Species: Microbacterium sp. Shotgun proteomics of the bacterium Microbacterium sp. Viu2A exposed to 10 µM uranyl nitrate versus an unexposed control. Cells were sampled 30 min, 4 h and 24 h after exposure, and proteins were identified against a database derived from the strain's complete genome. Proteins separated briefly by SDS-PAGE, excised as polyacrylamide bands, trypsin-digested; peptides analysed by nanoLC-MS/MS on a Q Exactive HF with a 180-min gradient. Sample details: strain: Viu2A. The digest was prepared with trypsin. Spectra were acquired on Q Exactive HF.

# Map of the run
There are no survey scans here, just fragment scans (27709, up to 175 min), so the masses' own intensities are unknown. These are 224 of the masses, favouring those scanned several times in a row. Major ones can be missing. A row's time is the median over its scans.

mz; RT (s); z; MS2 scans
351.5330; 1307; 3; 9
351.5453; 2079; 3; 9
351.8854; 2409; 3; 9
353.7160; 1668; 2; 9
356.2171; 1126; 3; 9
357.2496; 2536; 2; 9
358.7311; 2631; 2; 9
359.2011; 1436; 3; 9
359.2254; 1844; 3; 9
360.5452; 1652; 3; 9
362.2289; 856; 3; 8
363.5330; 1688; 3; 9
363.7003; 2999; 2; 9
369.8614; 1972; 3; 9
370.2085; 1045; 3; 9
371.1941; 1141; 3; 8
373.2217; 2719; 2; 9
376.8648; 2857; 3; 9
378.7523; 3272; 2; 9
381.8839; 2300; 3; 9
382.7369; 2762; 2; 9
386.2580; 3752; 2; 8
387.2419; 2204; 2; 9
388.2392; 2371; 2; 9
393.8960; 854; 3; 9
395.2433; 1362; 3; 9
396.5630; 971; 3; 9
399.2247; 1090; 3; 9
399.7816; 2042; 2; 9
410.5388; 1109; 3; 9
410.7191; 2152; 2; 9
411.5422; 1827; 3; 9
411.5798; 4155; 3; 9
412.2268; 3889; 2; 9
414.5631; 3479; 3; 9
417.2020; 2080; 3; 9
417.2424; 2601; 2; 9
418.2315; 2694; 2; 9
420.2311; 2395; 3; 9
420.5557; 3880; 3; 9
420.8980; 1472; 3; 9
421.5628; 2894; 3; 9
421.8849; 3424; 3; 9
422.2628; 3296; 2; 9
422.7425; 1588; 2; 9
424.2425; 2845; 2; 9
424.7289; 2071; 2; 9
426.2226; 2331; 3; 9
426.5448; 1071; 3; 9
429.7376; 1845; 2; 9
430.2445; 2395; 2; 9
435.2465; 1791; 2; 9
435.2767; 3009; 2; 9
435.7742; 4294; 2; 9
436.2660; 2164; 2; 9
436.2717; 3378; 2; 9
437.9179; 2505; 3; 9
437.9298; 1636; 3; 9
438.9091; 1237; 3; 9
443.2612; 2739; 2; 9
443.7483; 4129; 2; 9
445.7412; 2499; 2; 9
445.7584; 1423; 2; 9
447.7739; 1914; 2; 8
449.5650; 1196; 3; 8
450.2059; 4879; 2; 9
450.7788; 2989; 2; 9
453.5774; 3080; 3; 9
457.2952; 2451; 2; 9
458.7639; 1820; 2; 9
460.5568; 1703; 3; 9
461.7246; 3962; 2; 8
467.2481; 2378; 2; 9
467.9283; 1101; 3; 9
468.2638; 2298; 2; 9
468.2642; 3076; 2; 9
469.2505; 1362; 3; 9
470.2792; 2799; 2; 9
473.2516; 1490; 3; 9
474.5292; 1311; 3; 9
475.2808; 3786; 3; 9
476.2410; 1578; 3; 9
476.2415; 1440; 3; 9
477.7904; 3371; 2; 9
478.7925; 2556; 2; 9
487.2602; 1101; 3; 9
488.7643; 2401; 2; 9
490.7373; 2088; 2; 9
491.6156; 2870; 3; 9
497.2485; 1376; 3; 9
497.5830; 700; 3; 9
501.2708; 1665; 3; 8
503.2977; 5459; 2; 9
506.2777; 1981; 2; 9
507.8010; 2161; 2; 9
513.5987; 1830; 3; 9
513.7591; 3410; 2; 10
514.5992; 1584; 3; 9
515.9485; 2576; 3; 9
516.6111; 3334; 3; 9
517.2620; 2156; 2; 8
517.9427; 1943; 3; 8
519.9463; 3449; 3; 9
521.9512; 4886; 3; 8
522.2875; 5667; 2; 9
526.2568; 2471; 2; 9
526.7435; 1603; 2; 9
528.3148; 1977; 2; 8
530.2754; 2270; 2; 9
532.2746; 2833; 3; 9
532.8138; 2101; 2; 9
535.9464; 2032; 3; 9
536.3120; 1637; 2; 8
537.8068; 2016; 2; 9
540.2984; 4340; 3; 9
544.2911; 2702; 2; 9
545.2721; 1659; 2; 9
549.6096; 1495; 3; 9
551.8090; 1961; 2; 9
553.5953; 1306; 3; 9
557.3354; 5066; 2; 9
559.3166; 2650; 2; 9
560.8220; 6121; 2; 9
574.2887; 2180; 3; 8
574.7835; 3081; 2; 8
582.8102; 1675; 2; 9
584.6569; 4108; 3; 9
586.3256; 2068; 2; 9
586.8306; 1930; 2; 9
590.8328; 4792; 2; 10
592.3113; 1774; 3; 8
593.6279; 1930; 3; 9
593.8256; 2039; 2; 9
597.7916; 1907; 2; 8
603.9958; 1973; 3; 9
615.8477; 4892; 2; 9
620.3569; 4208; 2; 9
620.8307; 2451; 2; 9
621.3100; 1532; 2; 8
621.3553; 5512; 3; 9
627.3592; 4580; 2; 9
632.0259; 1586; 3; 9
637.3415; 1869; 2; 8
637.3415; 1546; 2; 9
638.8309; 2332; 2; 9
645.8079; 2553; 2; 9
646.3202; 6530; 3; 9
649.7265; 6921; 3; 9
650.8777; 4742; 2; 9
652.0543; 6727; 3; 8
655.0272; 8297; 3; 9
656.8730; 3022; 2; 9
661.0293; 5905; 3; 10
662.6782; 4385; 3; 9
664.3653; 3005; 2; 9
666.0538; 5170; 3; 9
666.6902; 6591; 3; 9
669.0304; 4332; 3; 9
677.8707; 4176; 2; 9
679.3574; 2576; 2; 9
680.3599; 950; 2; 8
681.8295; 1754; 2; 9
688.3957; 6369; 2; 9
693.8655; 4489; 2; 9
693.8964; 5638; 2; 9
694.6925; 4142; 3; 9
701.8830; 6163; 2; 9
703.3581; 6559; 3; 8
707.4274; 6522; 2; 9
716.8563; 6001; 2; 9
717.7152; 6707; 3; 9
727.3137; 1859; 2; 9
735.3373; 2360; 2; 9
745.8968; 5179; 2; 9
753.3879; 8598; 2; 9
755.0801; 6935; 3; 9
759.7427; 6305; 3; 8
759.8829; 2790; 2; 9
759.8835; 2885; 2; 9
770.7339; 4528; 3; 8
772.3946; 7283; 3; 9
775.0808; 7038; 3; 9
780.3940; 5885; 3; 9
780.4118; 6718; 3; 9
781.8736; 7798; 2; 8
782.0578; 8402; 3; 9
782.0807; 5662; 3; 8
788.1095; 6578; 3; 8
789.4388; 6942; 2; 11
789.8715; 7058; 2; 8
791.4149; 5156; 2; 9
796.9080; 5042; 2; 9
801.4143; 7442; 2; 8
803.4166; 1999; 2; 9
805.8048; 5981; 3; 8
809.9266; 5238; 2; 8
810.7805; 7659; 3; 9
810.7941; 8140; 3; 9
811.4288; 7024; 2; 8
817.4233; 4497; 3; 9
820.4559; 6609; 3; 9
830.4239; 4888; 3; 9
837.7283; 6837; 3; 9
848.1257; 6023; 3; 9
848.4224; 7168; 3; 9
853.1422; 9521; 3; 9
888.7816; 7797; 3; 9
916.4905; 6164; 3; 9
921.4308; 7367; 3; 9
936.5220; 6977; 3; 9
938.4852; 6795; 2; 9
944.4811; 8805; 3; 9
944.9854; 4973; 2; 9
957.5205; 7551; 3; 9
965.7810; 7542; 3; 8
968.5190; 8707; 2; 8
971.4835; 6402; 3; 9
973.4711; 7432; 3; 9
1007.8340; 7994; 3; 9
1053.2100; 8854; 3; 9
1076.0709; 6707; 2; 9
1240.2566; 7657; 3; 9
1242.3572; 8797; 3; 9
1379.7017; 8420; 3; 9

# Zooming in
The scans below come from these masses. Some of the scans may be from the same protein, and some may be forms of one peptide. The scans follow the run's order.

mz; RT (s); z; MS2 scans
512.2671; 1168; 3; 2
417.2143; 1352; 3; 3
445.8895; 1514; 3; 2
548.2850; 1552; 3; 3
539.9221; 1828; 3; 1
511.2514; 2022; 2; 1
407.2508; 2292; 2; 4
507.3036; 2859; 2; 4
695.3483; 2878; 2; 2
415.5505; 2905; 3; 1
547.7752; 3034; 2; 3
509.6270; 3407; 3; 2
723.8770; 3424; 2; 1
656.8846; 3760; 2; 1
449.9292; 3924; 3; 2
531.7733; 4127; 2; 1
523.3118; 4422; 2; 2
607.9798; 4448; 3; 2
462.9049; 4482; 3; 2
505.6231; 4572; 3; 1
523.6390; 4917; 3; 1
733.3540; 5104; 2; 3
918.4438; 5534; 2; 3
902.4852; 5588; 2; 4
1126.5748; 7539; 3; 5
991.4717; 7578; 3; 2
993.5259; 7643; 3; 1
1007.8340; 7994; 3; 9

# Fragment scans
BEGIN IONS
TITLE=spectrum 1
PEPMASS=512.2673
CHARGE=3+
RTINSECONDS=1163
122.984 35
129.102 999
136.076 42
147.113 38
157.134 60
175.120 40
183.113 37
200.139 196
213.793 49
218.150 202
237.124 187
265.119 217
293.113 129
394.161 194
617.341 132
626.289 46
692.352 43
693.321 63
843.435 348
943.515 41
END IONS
Candidates: {"AKTYEVPEAGRDAK": "fairly confident, 90%"}
Ion assignments: y1-H2O at 129.10, imm(Y) at 136.08, y1 at 147.11, b2-NH3 at 183.11, b2 at 200.14, y2 at 218.15, internal TYE at 394.16, y6 at 617.34, internal PEAGRD at 626.29, b6 at 692.35, y8 at 843.44

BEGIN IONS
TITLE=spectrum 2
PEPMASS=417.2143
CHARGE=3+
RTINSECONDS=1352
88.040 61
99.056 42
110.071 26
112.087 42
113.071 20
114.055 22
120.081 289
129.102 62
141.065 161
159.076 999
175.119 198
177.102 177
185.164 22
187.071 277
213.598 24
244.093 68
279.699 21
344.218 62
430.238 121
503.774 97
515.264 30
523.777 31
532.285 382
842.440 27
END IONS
Candidates: {"DAGFGDEVKRR": "confident, 99%"}
Ion assignments: a1 at 88.04, imm(R-NH3) at 112.09, imm(F) at 120.08, a2 at 159.08, y1 at 175.12, b2 at 187.07, b3 at 244.09, y4(2+) at 279.70, y5(2+) at 344.22, y7(2+) at 430.24, y8(2+) at 503.77, y9-NH3(2+) at 523.78, y9(2+) at 532.29, y7-NH3 at 842.44

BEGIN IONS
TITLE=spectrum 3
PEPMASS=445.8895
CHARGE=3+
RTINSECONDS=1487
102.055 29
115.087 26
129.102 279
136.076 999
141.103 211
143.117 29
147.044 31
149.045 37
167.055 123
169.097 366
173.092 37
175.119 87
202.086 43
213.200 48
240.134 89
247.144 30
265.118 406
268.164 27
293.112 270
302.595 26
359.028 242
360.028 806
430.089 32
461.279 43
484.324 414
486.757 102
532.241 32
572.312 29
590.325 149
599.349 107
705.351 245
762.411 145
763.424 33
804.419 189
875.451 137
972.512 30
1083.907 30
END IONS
Candidates: {"YEAPAVDETRGK": "confident, 99%"}
Ion assignments: imm(E) at 102.06, y1-H2O at 129.10, imm(Y) at 136.08, internal AP-CO at 141.10, internal AP at 169.10, internal APA at 240.13, a2 at 265.12, internal PAV at 268.16, b2 at 293.11, y4 at 461.28, y9(2+) at 486.76, b5 at 532.24, y5-H2O at 572.31, y5 at 590.33, y6 at 705.35, y7 at 804.42, y8 at 875.45, y9 at 972.51

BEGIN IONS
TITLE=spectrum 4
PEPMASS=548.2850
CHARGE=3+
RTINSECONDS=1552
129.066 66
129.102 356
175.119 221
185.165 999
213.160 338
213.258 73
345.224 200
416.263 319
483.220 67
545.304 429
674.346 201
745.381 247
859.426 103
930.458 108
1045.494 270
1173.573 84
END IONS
Candidates: {"IVEQKDANAEEAAVR": "confident, 99%"}
Ion assignments: y1 at 175.12, a2 at 185.17, b2 at 213.16, y3 at 345.22, y4 at 416.26, y5 at 545.30, y6 at 674.35, y7 at 745.38, y8 at 859.43, y9 at 930.46, y10 at 1045.49

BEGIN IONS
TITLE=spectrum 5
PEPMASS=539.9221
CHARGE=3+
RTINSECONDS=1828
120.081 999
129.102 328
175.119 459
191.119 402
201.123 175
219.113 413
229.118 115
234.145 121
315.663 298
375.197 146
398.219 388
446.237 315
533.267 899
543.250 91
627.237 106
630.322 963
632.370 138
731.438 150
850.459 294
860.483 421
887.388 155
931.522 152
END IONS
Candidates: {"FLHSETGDTPSAAER": "confident, 99%"}
Ion assignments: imm(F) at 120.08, y1 at 175.12, y6(2+) at 315.66, y3 at 375.20, b3 at 398.22, y4 at 446.24, y5 at 533.27, b10(2+) at 543.25, y6 at 630.32, b8 at 887.39

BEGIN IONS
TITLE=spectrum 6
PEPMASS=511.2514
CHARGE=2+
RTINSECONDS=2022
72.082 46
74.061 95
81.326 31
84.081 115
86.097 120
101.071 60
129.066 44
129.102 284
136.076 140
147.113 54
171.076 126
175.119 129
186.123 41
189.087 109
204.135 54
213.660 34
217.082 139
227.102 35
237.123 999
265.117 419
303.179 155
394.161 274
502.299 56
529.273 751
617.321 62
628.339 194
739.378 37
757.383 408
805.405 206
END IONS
Candidates: {"TYEVPEAGR": "confident, 99%"}
Ion assignments: imm(V) at 72.08, a1 at 74.06, internal AG-CO at 101.07, internal AG at 129.07, imm(Y) at 136.08, y1 at 175.12, internal PE at 227.10, a2 at 237.12, b2 at 265.12, y3 at 303.18, b3 at 394.16, y5 at 529.27, y6 at 628.34, y7-H2O at 739.38, y7 at 757.38

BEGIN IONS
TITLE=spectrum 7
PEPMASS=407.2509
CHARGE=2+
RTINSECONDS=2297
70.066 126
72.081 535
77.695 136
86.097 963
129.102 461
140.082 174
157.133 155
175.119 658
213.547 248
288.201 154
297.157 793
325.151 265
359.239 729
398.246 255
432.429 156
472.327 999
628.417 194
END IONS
Candidates: {"QGGVIAIR": "confident, 99%"}
Ion assignments: imm(V) at 72.08, imm(L/I) at 86.10, y1 at 175.12, y2 at 288.20, b4-NH3 at 325.15, y3 at 359.24, parent-H2O(2+) at 398.25, y4 at 472.33, y6 at 628.42

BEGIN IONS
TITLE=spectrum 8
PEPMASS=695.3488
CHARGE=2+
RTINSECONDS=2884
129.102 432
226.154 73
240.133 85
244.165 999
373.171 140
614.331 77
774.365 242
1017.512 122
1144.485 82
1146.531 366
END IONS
Candidates: {"KEDPALETFDPK": "tentative, 60%"}
Ion assignments: y1-H2O at 129.10, y2-H2O at 226.15, b2-H2O at 240.13, y2 at 244.17, b3 at 373.17, y9 at 1017.51, b10 at 1146.53

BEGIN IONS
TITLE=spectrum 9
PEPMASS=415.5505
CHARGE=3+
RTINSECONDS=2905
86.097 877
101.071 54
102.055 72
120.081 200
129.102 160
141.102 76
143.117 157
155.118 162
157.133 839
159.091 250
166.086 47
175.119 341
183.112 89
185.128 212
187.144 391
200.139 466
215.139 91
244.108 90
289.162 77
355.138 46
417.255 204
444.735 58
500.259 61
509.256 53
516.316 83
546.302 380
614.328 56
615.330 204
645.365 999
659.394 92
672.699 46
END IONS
Candidates: {"NIEGWVEKNR": "confident, 99%"}
Ion assignments: imm(L/I) at 86.10, imm(E) at 102.06, imm(W) at 159.09, y1 at 175.12, a2 at 200.14, internal GW at 244.11, y2 at 289.16, y3 at 417.26, y7(2+) at 444.74, y8-H2O(2+) at 500.26, y8(2+) at 509.26, y4 at 546.30, y5 at 645.37

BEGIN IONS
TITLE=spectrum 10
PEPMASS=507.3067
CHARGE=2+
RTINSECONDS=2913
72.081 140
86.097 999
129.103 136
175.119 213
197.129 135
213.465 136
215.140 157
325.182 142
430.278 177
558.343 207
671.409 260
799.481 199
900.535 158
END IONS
Candidates: {"LTQLQAIAR": "confident, 99%"}
Ion assignments: imm(L/I) at 86.10, y1 at 175.12, b2-H2O at 197.13, b2 at 215.14, b3-H2O at 325.18, y4 at 430.28, y5 at 558.34, y6 at 671.41, y7 at 799.48, y8 at 900.54

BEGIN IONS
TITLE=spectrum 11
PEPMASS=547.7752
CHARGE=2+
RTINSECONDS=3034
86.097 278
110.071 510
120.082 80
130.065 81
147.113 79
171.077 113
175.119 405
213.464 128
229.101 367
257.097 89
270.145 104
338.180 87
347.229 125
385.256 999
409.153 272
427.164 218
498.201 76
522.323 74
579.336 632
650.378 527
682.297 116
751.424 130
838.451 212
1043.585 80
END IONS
Candidates: no confident match

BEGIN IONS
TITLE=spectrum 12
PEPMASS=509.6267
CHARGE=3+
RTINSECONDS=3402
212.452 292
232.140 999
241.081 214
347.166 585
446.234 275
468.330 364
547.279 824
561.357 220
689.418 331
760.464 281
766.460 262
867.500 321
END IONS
Candidates: {"VRIVPGSGTITVN(deam)GR": "leaning, 75%", "VRLVPGSGTITVN(deam)GR": "doubtful, 20%"}
Ion assignments under the best match: y2 at 232.14, y3 at 347.17, y4 at 446.23, b4 at 468.33, y5 at 547.28, b8 at 766.46, b9 at 867.50

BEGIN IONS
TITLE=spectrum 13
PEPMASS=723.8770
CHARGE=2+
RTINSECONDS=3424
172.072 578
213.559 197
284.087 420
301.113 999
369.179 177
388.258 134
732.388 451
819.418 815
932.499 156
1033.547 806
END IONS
Candidates: {"GNEITLSGTADAVAK": "confident, 99%"}
Ion assignments: b2 at 172.07, b3-NH3 at 284.09, b3 at 301.11, y4 at 388.26, y8 at 732.39, y9 at 819.42, y10 at 932.50, y11 at 1033.55

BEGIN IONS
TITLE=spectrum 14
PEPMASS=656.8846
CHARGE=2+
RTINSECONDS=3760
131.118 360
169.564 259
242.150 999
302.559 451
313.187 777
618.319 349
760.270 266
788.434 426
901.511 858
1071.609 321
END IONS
Candidates: {"LQAVLGIGAAGSGAK": "fairly confident, 90%"}
Ion assignments: b2 at 242.15, b3 at 313.19, y8 at 618.32, y11 at 901.51, y13 at 1071.61

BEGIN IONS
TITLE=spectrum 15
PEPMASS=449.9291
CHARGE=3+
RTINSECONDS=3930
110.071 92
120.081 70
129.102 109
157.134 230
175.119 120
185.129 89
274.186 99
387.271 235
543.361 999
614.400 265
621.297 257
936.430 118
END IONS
Candidates: {"SSKFGNIAGVIVR": "confident, 99%"}
Ion assignments: imm(F) at 120.08, internal IA-CO at 157.13, y1 at 175.12, internal IA at 185.13, y2 at 274.19, y3 at 387.27, y5 at 543.36, y6 at 614.40, b6 at 621.30

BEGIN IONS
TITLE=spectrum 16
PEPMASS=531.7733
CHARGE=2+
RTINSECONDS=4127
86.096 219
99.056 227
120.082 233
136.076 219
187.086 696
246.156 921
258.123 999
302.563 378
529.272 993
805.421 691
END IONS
Candidates: {"AWYIPADAR": "fairly confident, 90%"}
Ion assignments: imm(L/I) at 86.10, imm(Y) at 136.08, y2 at 246.16, b2 at 258.12, y5 at 529.27, y7 at 805.42

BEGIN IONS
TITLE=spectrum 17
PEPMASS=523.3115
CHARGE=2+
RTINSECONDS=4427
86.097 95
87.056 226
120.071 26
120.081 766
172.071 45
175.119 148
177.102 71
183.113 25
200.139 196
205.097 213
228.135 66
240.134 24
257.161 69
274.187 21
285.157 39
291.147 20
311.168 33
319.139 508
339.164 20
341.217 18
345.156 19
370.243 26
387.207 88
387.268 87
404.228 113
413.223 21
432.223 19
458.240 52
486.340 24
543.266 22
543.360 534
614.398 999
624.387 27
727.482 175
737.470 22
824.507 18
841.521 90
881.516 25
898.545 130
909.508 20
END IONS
Compared with scan 15, the neutral mass is about 302.16 Da lighter. The peaks in common include that scan's y1, y2, y3, y5 and y6. Shifted by that mass: scan 15's b6 to 319.14 (b3 here).
Candidates: {"FGNIAGVIVR": "confident, 99%"}
Ion assignments: imm(L/I) at 86.10, imm(N) at 87.06, imm(F) at 120.08, internal GN at 172.07, y1 at 175.12, a2 at 177.10, internal NI-CO at 200.14, b2 at 205.10, internal NI at 228.14, y2-NH3 at 257.16, y2 at 274.19, internal GNI at 285.16, a3 at 291.15, b3 at 319.14, internal IAGV at 341.22, y3-NH3 at 370.24, y3 at 387.27, a4 at 404.23, b4 at 432.22, y4 at 486.34, y5 at 543.36, y6 at 614.40, y7 at 727.48, y8 at 841.52, y9-NH3 at 881.52, y9 at 898.55

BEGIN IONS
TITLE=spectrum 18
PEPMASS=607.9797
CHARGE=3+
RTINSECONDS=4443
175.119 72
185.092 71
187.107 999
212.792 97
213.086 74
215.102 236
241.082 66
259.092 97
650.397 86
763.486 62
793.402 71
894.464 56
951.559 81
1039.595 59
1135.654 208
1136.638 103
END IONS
Candidates: {"DVEEVDPSSTLALYKR": "fairly confident, 90%"}
Ion assignments: y1 at 175.12, internal PS at 185.09, a2 at 187.11, internal DP at 213.09, b2 at 215.10, internal EE-H2O at 241.08, internal EE at 259.09, y5 at 650.40, y6 at 763.49, y8 at 951.56, y10 at 1135.65

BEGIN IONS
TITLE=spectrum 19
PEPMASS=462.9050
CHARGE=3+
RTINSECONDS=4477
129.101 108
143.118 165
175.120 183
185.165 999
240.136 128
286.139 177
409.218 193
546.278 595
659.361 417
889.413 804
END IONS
Candidates: {"VLDGIDDIHFSR": "fairly confident, 90%"}
Ion assignments: y1 at 175.12, a2 at 185.17, internal LDG at 286.14, y3 at 409.22, y4 at 546.28, y5 at 659.36, y7 at 889.41

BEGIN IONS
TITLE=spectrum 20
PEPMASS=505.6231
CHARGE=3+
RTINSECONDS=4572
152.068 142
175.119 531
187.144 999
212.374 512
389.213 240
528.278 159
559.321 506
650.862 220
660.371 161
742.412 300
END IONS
Candidates: {"TIIREELTGIVDR": "confident, 99%"}
Ion assignments: y1 at 175.12, a2 at 187.14, y3 at 389.21, internal IREE at 528.28, y5 at 559.32, y11(2+) at 650.86, y6 at 660.37, b6 at 742.41

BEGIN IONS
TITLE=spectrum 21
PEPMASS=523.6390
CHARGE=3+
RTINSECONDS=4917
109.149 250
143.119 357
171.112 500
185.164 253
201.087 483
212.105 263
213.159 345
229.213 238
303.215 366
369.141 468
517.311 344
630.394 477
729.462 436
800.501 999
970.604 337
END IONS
Candidates: {"EGAEIVAVAVIVDRK": "fairly confident, 90%"}
Ion assignments: internal VA-CO at 143.12, internal VA at 171.11, internal IV-CO at 185.16, internal AE at 201.09, internal IV at 213.16, y2 at 303.22, b4-H2O at 369.14, y4 at 517.31, y5 at 630.39, y6 at 729.46, y7 at 800.50, y9 at 970.60

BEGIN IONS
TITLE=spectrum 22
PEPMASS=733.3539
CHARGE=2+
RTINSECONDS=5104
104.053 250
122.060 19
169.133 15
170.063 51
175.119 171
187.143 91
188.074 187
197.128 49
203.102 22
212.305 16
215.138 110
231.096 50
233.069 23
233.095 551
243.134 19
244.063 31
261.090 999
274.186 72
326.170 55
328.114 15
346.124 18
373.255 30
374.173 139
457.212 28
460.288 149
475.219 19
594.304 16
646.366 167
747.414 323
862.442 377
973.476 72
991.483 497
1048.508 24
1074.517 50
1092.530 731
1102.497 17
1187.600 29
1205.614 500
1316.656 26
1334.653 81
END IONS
Candidates: {"MELTEDTWSVVR": "confident, 99%"}
Ion assignments: imm(M) at 104.05, y1 at 175.12, internal LT-CO at 187.14, internal LT-H2O at 197.13, internal TE-CO at 203.10, internal LT at 215.14, internal TE at 231.10, a2 at 233.10, internal EL at 243.13, b2 at 261.09, y2 at 274.19, internal TED-H2O at 328.11, internal TED at 346.12, y3 at 373.26, b3 at 374.17, b4-H2O at 457.21, y4 at 460.29, b4 at 475.22, y10-H2O(2+) at 594.30, y5 at 646.37, y6 at 747.41, y7 at 862.44, y8-H2O at 973.48, y8 at 991.48, y9-H2O at 1074.52, y9 at 1092.53, y10-H2O at 1187.60, y10 at 1205.61, y11-H2O at 1316.66, y11 at 1334.65

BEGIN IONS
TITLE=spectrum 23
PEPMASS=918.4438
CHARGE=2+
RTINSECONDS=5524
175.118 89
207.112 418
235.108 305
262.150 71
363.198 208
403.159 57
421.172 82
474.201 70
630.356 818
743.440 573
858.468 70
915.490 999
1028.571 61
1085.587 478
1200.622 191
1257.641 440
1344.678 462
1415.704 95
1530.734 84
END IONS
Candidates: {"SFADASGDGIGDLPGITSR": "confident, 99%"}
Ion assignments: y1 at 175.12, a2 at 207.11, b2 at 235.11, y2 at 262.15, y3 at 363.20, b4-H2O at 403.16, b4 at 421.17, b5-H2O at 474.20, y6 at 630.36, y7 at 743.44, y8 at 858.47, y9 at 915.49, y10 at 1028.57, y11 at 1085.59, y12 at 1200.62, y13 at 1257.64, y14 at 1344.68, y15 at 1415.70, y16 at 1530.73

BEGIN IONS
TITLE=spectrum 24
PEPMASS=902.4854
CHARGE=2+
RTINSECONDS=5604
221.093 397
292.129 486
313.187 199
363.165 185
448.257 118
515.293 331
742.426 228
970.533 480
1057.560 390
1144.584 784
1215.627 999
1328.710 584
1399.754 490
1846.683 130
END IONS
Candidates: {"YGAIALASSLDQVGPVSR": "confident, 99%"}
Ion assignments: b2 at 221.09, b3 at 292.13, internal GAIA at 313.19, y5 at 515.29, y7 at 742.43, y9 at 970.53, y10 at 1057.56, y11 at 1144.58, y12 at 1215.63, y13 at 1328.71, y14 at 1399.75

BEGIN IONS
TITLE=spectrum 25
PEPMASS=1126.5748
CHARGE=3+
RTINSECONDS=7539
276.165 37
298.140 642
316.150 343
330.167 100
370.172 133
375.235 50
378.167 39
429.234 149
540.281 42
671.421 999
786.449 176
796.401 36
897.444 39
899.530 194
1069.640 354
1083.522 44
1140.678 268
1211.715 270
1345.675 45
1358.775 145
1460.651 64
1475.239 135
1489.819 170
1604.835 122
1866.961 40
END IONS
Candidates: {"VSELPSGQGLNAATGEYVDMFAAGIIDPAKVTR": "fairly confident, 90%"}
Ion assignments: y2 at 276.17, b3-H2O at 298.14, b3 at 316.15, internal SEL at 330.17, internal PSGQ at 370.17, y3 at 375.24, internal YVD at 378.17, b4 at 429.23, internal PSGQGL at 540.28, y6 at 671.42, y7 at 786.45, y8 at 899.53, y10 at 1069.64, y11 at 1140.68, y12 at 1211.72, y26-H2O(2+) at 1345.68, y13 at 1358.78, y29(2+) at 1475.24, y14 at 1489.82, y15 at 1604.84, y17 at 1866.96

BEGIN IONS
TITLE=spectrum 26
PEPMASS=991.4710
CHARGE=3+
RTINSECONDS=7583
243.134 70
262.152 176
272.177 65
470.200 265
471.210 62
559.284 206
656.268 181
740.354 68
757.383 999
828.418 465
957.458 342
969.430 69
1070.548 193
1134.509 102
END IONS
Candidates: {"WIETEFVNDIPAWDGELEAPTPAESR": "fairly confident, 90%"}
Ion assignments: internal IE at 243.13, y2 at 262.15, a2 at 272.18, internal PAWD at 470.20, y5 at 559.28, internal PAWDGE at 656.27, y7-NH3 at 740.35, y7 at 757.38, y8 at 828.42, y9 at 957.46, y10 at 1070.55, b9 at 1134.51

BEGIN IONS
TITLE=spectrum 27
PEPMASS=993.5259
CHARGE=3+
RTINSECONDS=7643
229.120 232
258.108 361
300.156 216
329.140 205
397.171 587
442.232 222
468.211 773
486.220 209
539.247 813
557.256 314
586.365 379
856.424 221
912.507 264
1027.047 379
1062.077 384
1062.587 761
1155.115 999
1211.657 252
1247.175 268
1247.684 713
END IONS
Candidates: {"EVADAALWALDNPGISREELLEGLIQR": "fairly confident, 90%"}
Ion assignments: b2 at 229.12, internal ADA at 258.11, b3 at 300.16, b4-H2O at 397.17, b5-H2O at 468.21, b5 at 486.22, b6-H2O at 539.25, b6 at 557.26, y5 at 586.37, b8 at 856.42, y16(2+) at 912.51, y19(2+) at 1062.08, y19(2+) iso1 at 1062.59, y20(2+) at 1155.12, y21(2+) at 1211.66, y22(2+) at 1247.18, y22(2+) iso1 at 1247.68

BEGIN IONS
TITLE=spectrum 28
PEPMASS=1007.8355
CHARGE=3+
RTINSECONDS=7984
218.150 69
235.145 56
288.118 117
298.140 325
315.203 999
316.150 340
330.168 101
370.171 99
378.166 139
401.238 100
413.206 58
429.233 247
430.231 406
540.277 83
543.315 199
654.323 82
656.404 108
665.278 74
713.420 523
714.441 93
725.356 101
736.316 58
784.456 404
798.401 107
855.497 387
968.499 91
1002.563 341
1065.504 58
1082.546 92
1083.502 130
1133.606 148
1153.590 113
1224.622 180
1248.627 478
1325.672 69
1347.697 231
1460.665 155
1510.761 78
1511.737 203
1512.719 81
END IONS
Against scan 25, the neutral mass is about 356.22 Da lighter. The peaks in common include that scan's b3 and b4. Moved by the same mass: that scan's y6 to 315.20 (y3 here), y7 to 430.23 (y4 here), y8 to 543.32 (y5 here), y10 to 713.42 (y7 here), y11 to 784.46 (y8 here).
Candidates: {"VSELPSGQGLNAATGEYVDMFAAGIIDPAK": "confident, 99%"}
Ion assignments: y2 at 218.15, internal TGE at 288.12, b3-H2O at 298.14, y3 at 315.20, b3 at 316.15, internal SEL at 330.17, internal PSGQ at 370.17, internal YVD at 378.17, a4 at 401.24, y4-NH3 at 413.21, b4 at 429.23, y4 at 430.23, internal PSGQGL at 540.28, y5 at 543.32, y6 at 656.40, y7 at 713.42, y8 at 784.46, b8 at 798.40, y9 at 855.50, b10 at 968.50, y10 at 1002.56, b11 at 1082.55, y11 at 1133.61, b12 at 1153.59, b13 at 1224.62, y12 at 1248.63, b14 at 1325.67, y13 at 1347.70, y14 at 1510.76, b16 at 1511.74

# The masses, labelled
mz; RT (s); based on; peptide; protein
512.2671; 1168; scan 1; AKTYEVPEAGRDAK; gyrA
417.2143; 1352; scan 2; DAGFGDEVKRR; gatA
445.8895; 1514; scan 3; YEAPAVDETRGK; Xylose transport system permease protein XylH (A0A4Y4B780)
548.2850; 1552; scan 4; IVEQKDANAEEAAVR; glmU
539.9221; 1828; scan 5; FLHSETGDTPSAAER; AAA family ATPase (A0AAD3X4P7)
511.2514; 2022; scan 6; TYEVPEAGR; gyrA
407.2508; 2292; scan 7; QGGVIAIR; gyrA
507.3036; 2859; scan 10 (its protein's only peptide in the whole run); LTQLQAIAR; HTH cro/C1-type domain-containing protein (A0A4Y4B4X3) (rests on one peptide)
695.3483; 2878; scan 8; KEDPALETFDPK (uncertain); Xylose transport system permease protein XylH (A0A4Y4B780), if the peptide is right
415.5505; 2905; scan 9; NIEGWVEKNR; glmU
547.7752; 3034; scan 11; unassigned; -
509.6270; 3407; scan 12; VRIVPGSGTITVN(deam)GR (I or L uncertain); rpsI
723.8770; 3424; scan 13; GNEITLSGTADAVAK; PhoH-like protein (A0A4Y4B337)
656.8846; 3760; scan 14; LQAVLGIGAAGSGAK; AAA family ATPase (A0AAD3X4P7)
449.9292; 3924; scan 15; SSKFGNIAGVIVR; infB
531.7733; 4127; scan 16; AWYIPADAR; AAA family ATPase (A0AAD3X4P7)
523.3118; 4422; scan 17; FGNIAGVIVR; infB
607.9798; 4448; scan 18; DVEEVDPSSTLALYKR; Glycoside hydrolase family 13 protein (A0AAD3ZY46)
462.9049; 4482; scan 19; VLDGIDDIHFSR; PhoH-like protein (A0A4Y4B337)
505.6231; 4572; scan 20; TIIREELTGIVDR; gyrA
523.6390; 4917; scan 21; EGAEIVAVAVIVDRK; pyrE
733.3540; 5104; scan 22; MELTEDTWSVVR; nusG
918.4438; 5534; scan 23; SFADASGDGIGDLPGITSR; Glycoside hydrolase family 13 protein (A0AAD3ZY46)
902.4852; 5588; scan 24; YGAIALASSLDQVGPVSR; gatA
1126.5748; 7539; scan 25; VSELPSGQGLNAATGEYVDMFAAGIIDPAKVTR; groL
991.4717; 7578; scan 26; WIETEFVNDIPAWDGELEAPTPAESR; ATP-grasp domain-containing protein (A0A4Y4B6G9)
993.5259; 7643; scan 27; EVADAALWALDNPGISREELLEGLIQR; gyrA
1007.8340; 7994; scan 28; VSELPSGQGLNAATGEYVDMFAAGIIDPAK; groL

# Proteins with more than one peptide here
- Scans 1, 6, 7, 20 and 27: 5 peptides of DNA gyrase subunit A (gyrA, A0ACD4B600, Microbacterium maritypicum). These scans cover residues 197-223, 477-489, 580-593 and 646-653 of its 851 residues.
- Scans 2 and 24: 2 peptides of Glutamyl-tRNA(Gln) amidotransferase subunit A (gatA, A0AAD3X4W2, Microbacterium maritypicum). These scans cover residues 201-218 and 355-365 of its 505 residues.
- Scans 4 and 9: 2 peptides of Bifunctional protein GlmU (glmU, A0AAD3ZY69, Microbacterium maritypicum). These scans cover residues 159-173 and 451-460 of its 476 residues.
- Scans 5, 14 and 16: 3 peptides of AAA family ATPase (F6W70_07340, A0AAD3X4P7, Microbacterium maritypicum). These scans cover residues 145-153, 205-219 and 782-796 of its 1119 residues.
- Scans 13 and 19: 2 peptides of PhoH-like protein (F6W70_09560, A0A4Y4B337, Microbacterium maritypicum). These scans cover residues 57-71 and 296-307 of its 370 residues.
- Scans 15 and 17: 2 peptides of Translation initiation factor IF-2 (infB, A0AAD4A005, Microbacterium maritypicum). These scans cover residues 836-848 of its 919 residues.
- Scans 18 and 23: 2 peptides of Glycoside hydrolase family 13 protein (F6W70_11525, A0AAD3ZY46, Microbacterium maritypicum). These scans cover residues 27-45 and 464-479 of its 556 residues.
- Scans 25 and 28: 2 peptides of Chaperonin GroEL (groL, A0ACD4B3T3, Microbacterium maritypicum). These scans cover residues 467-499 of its 539 residues.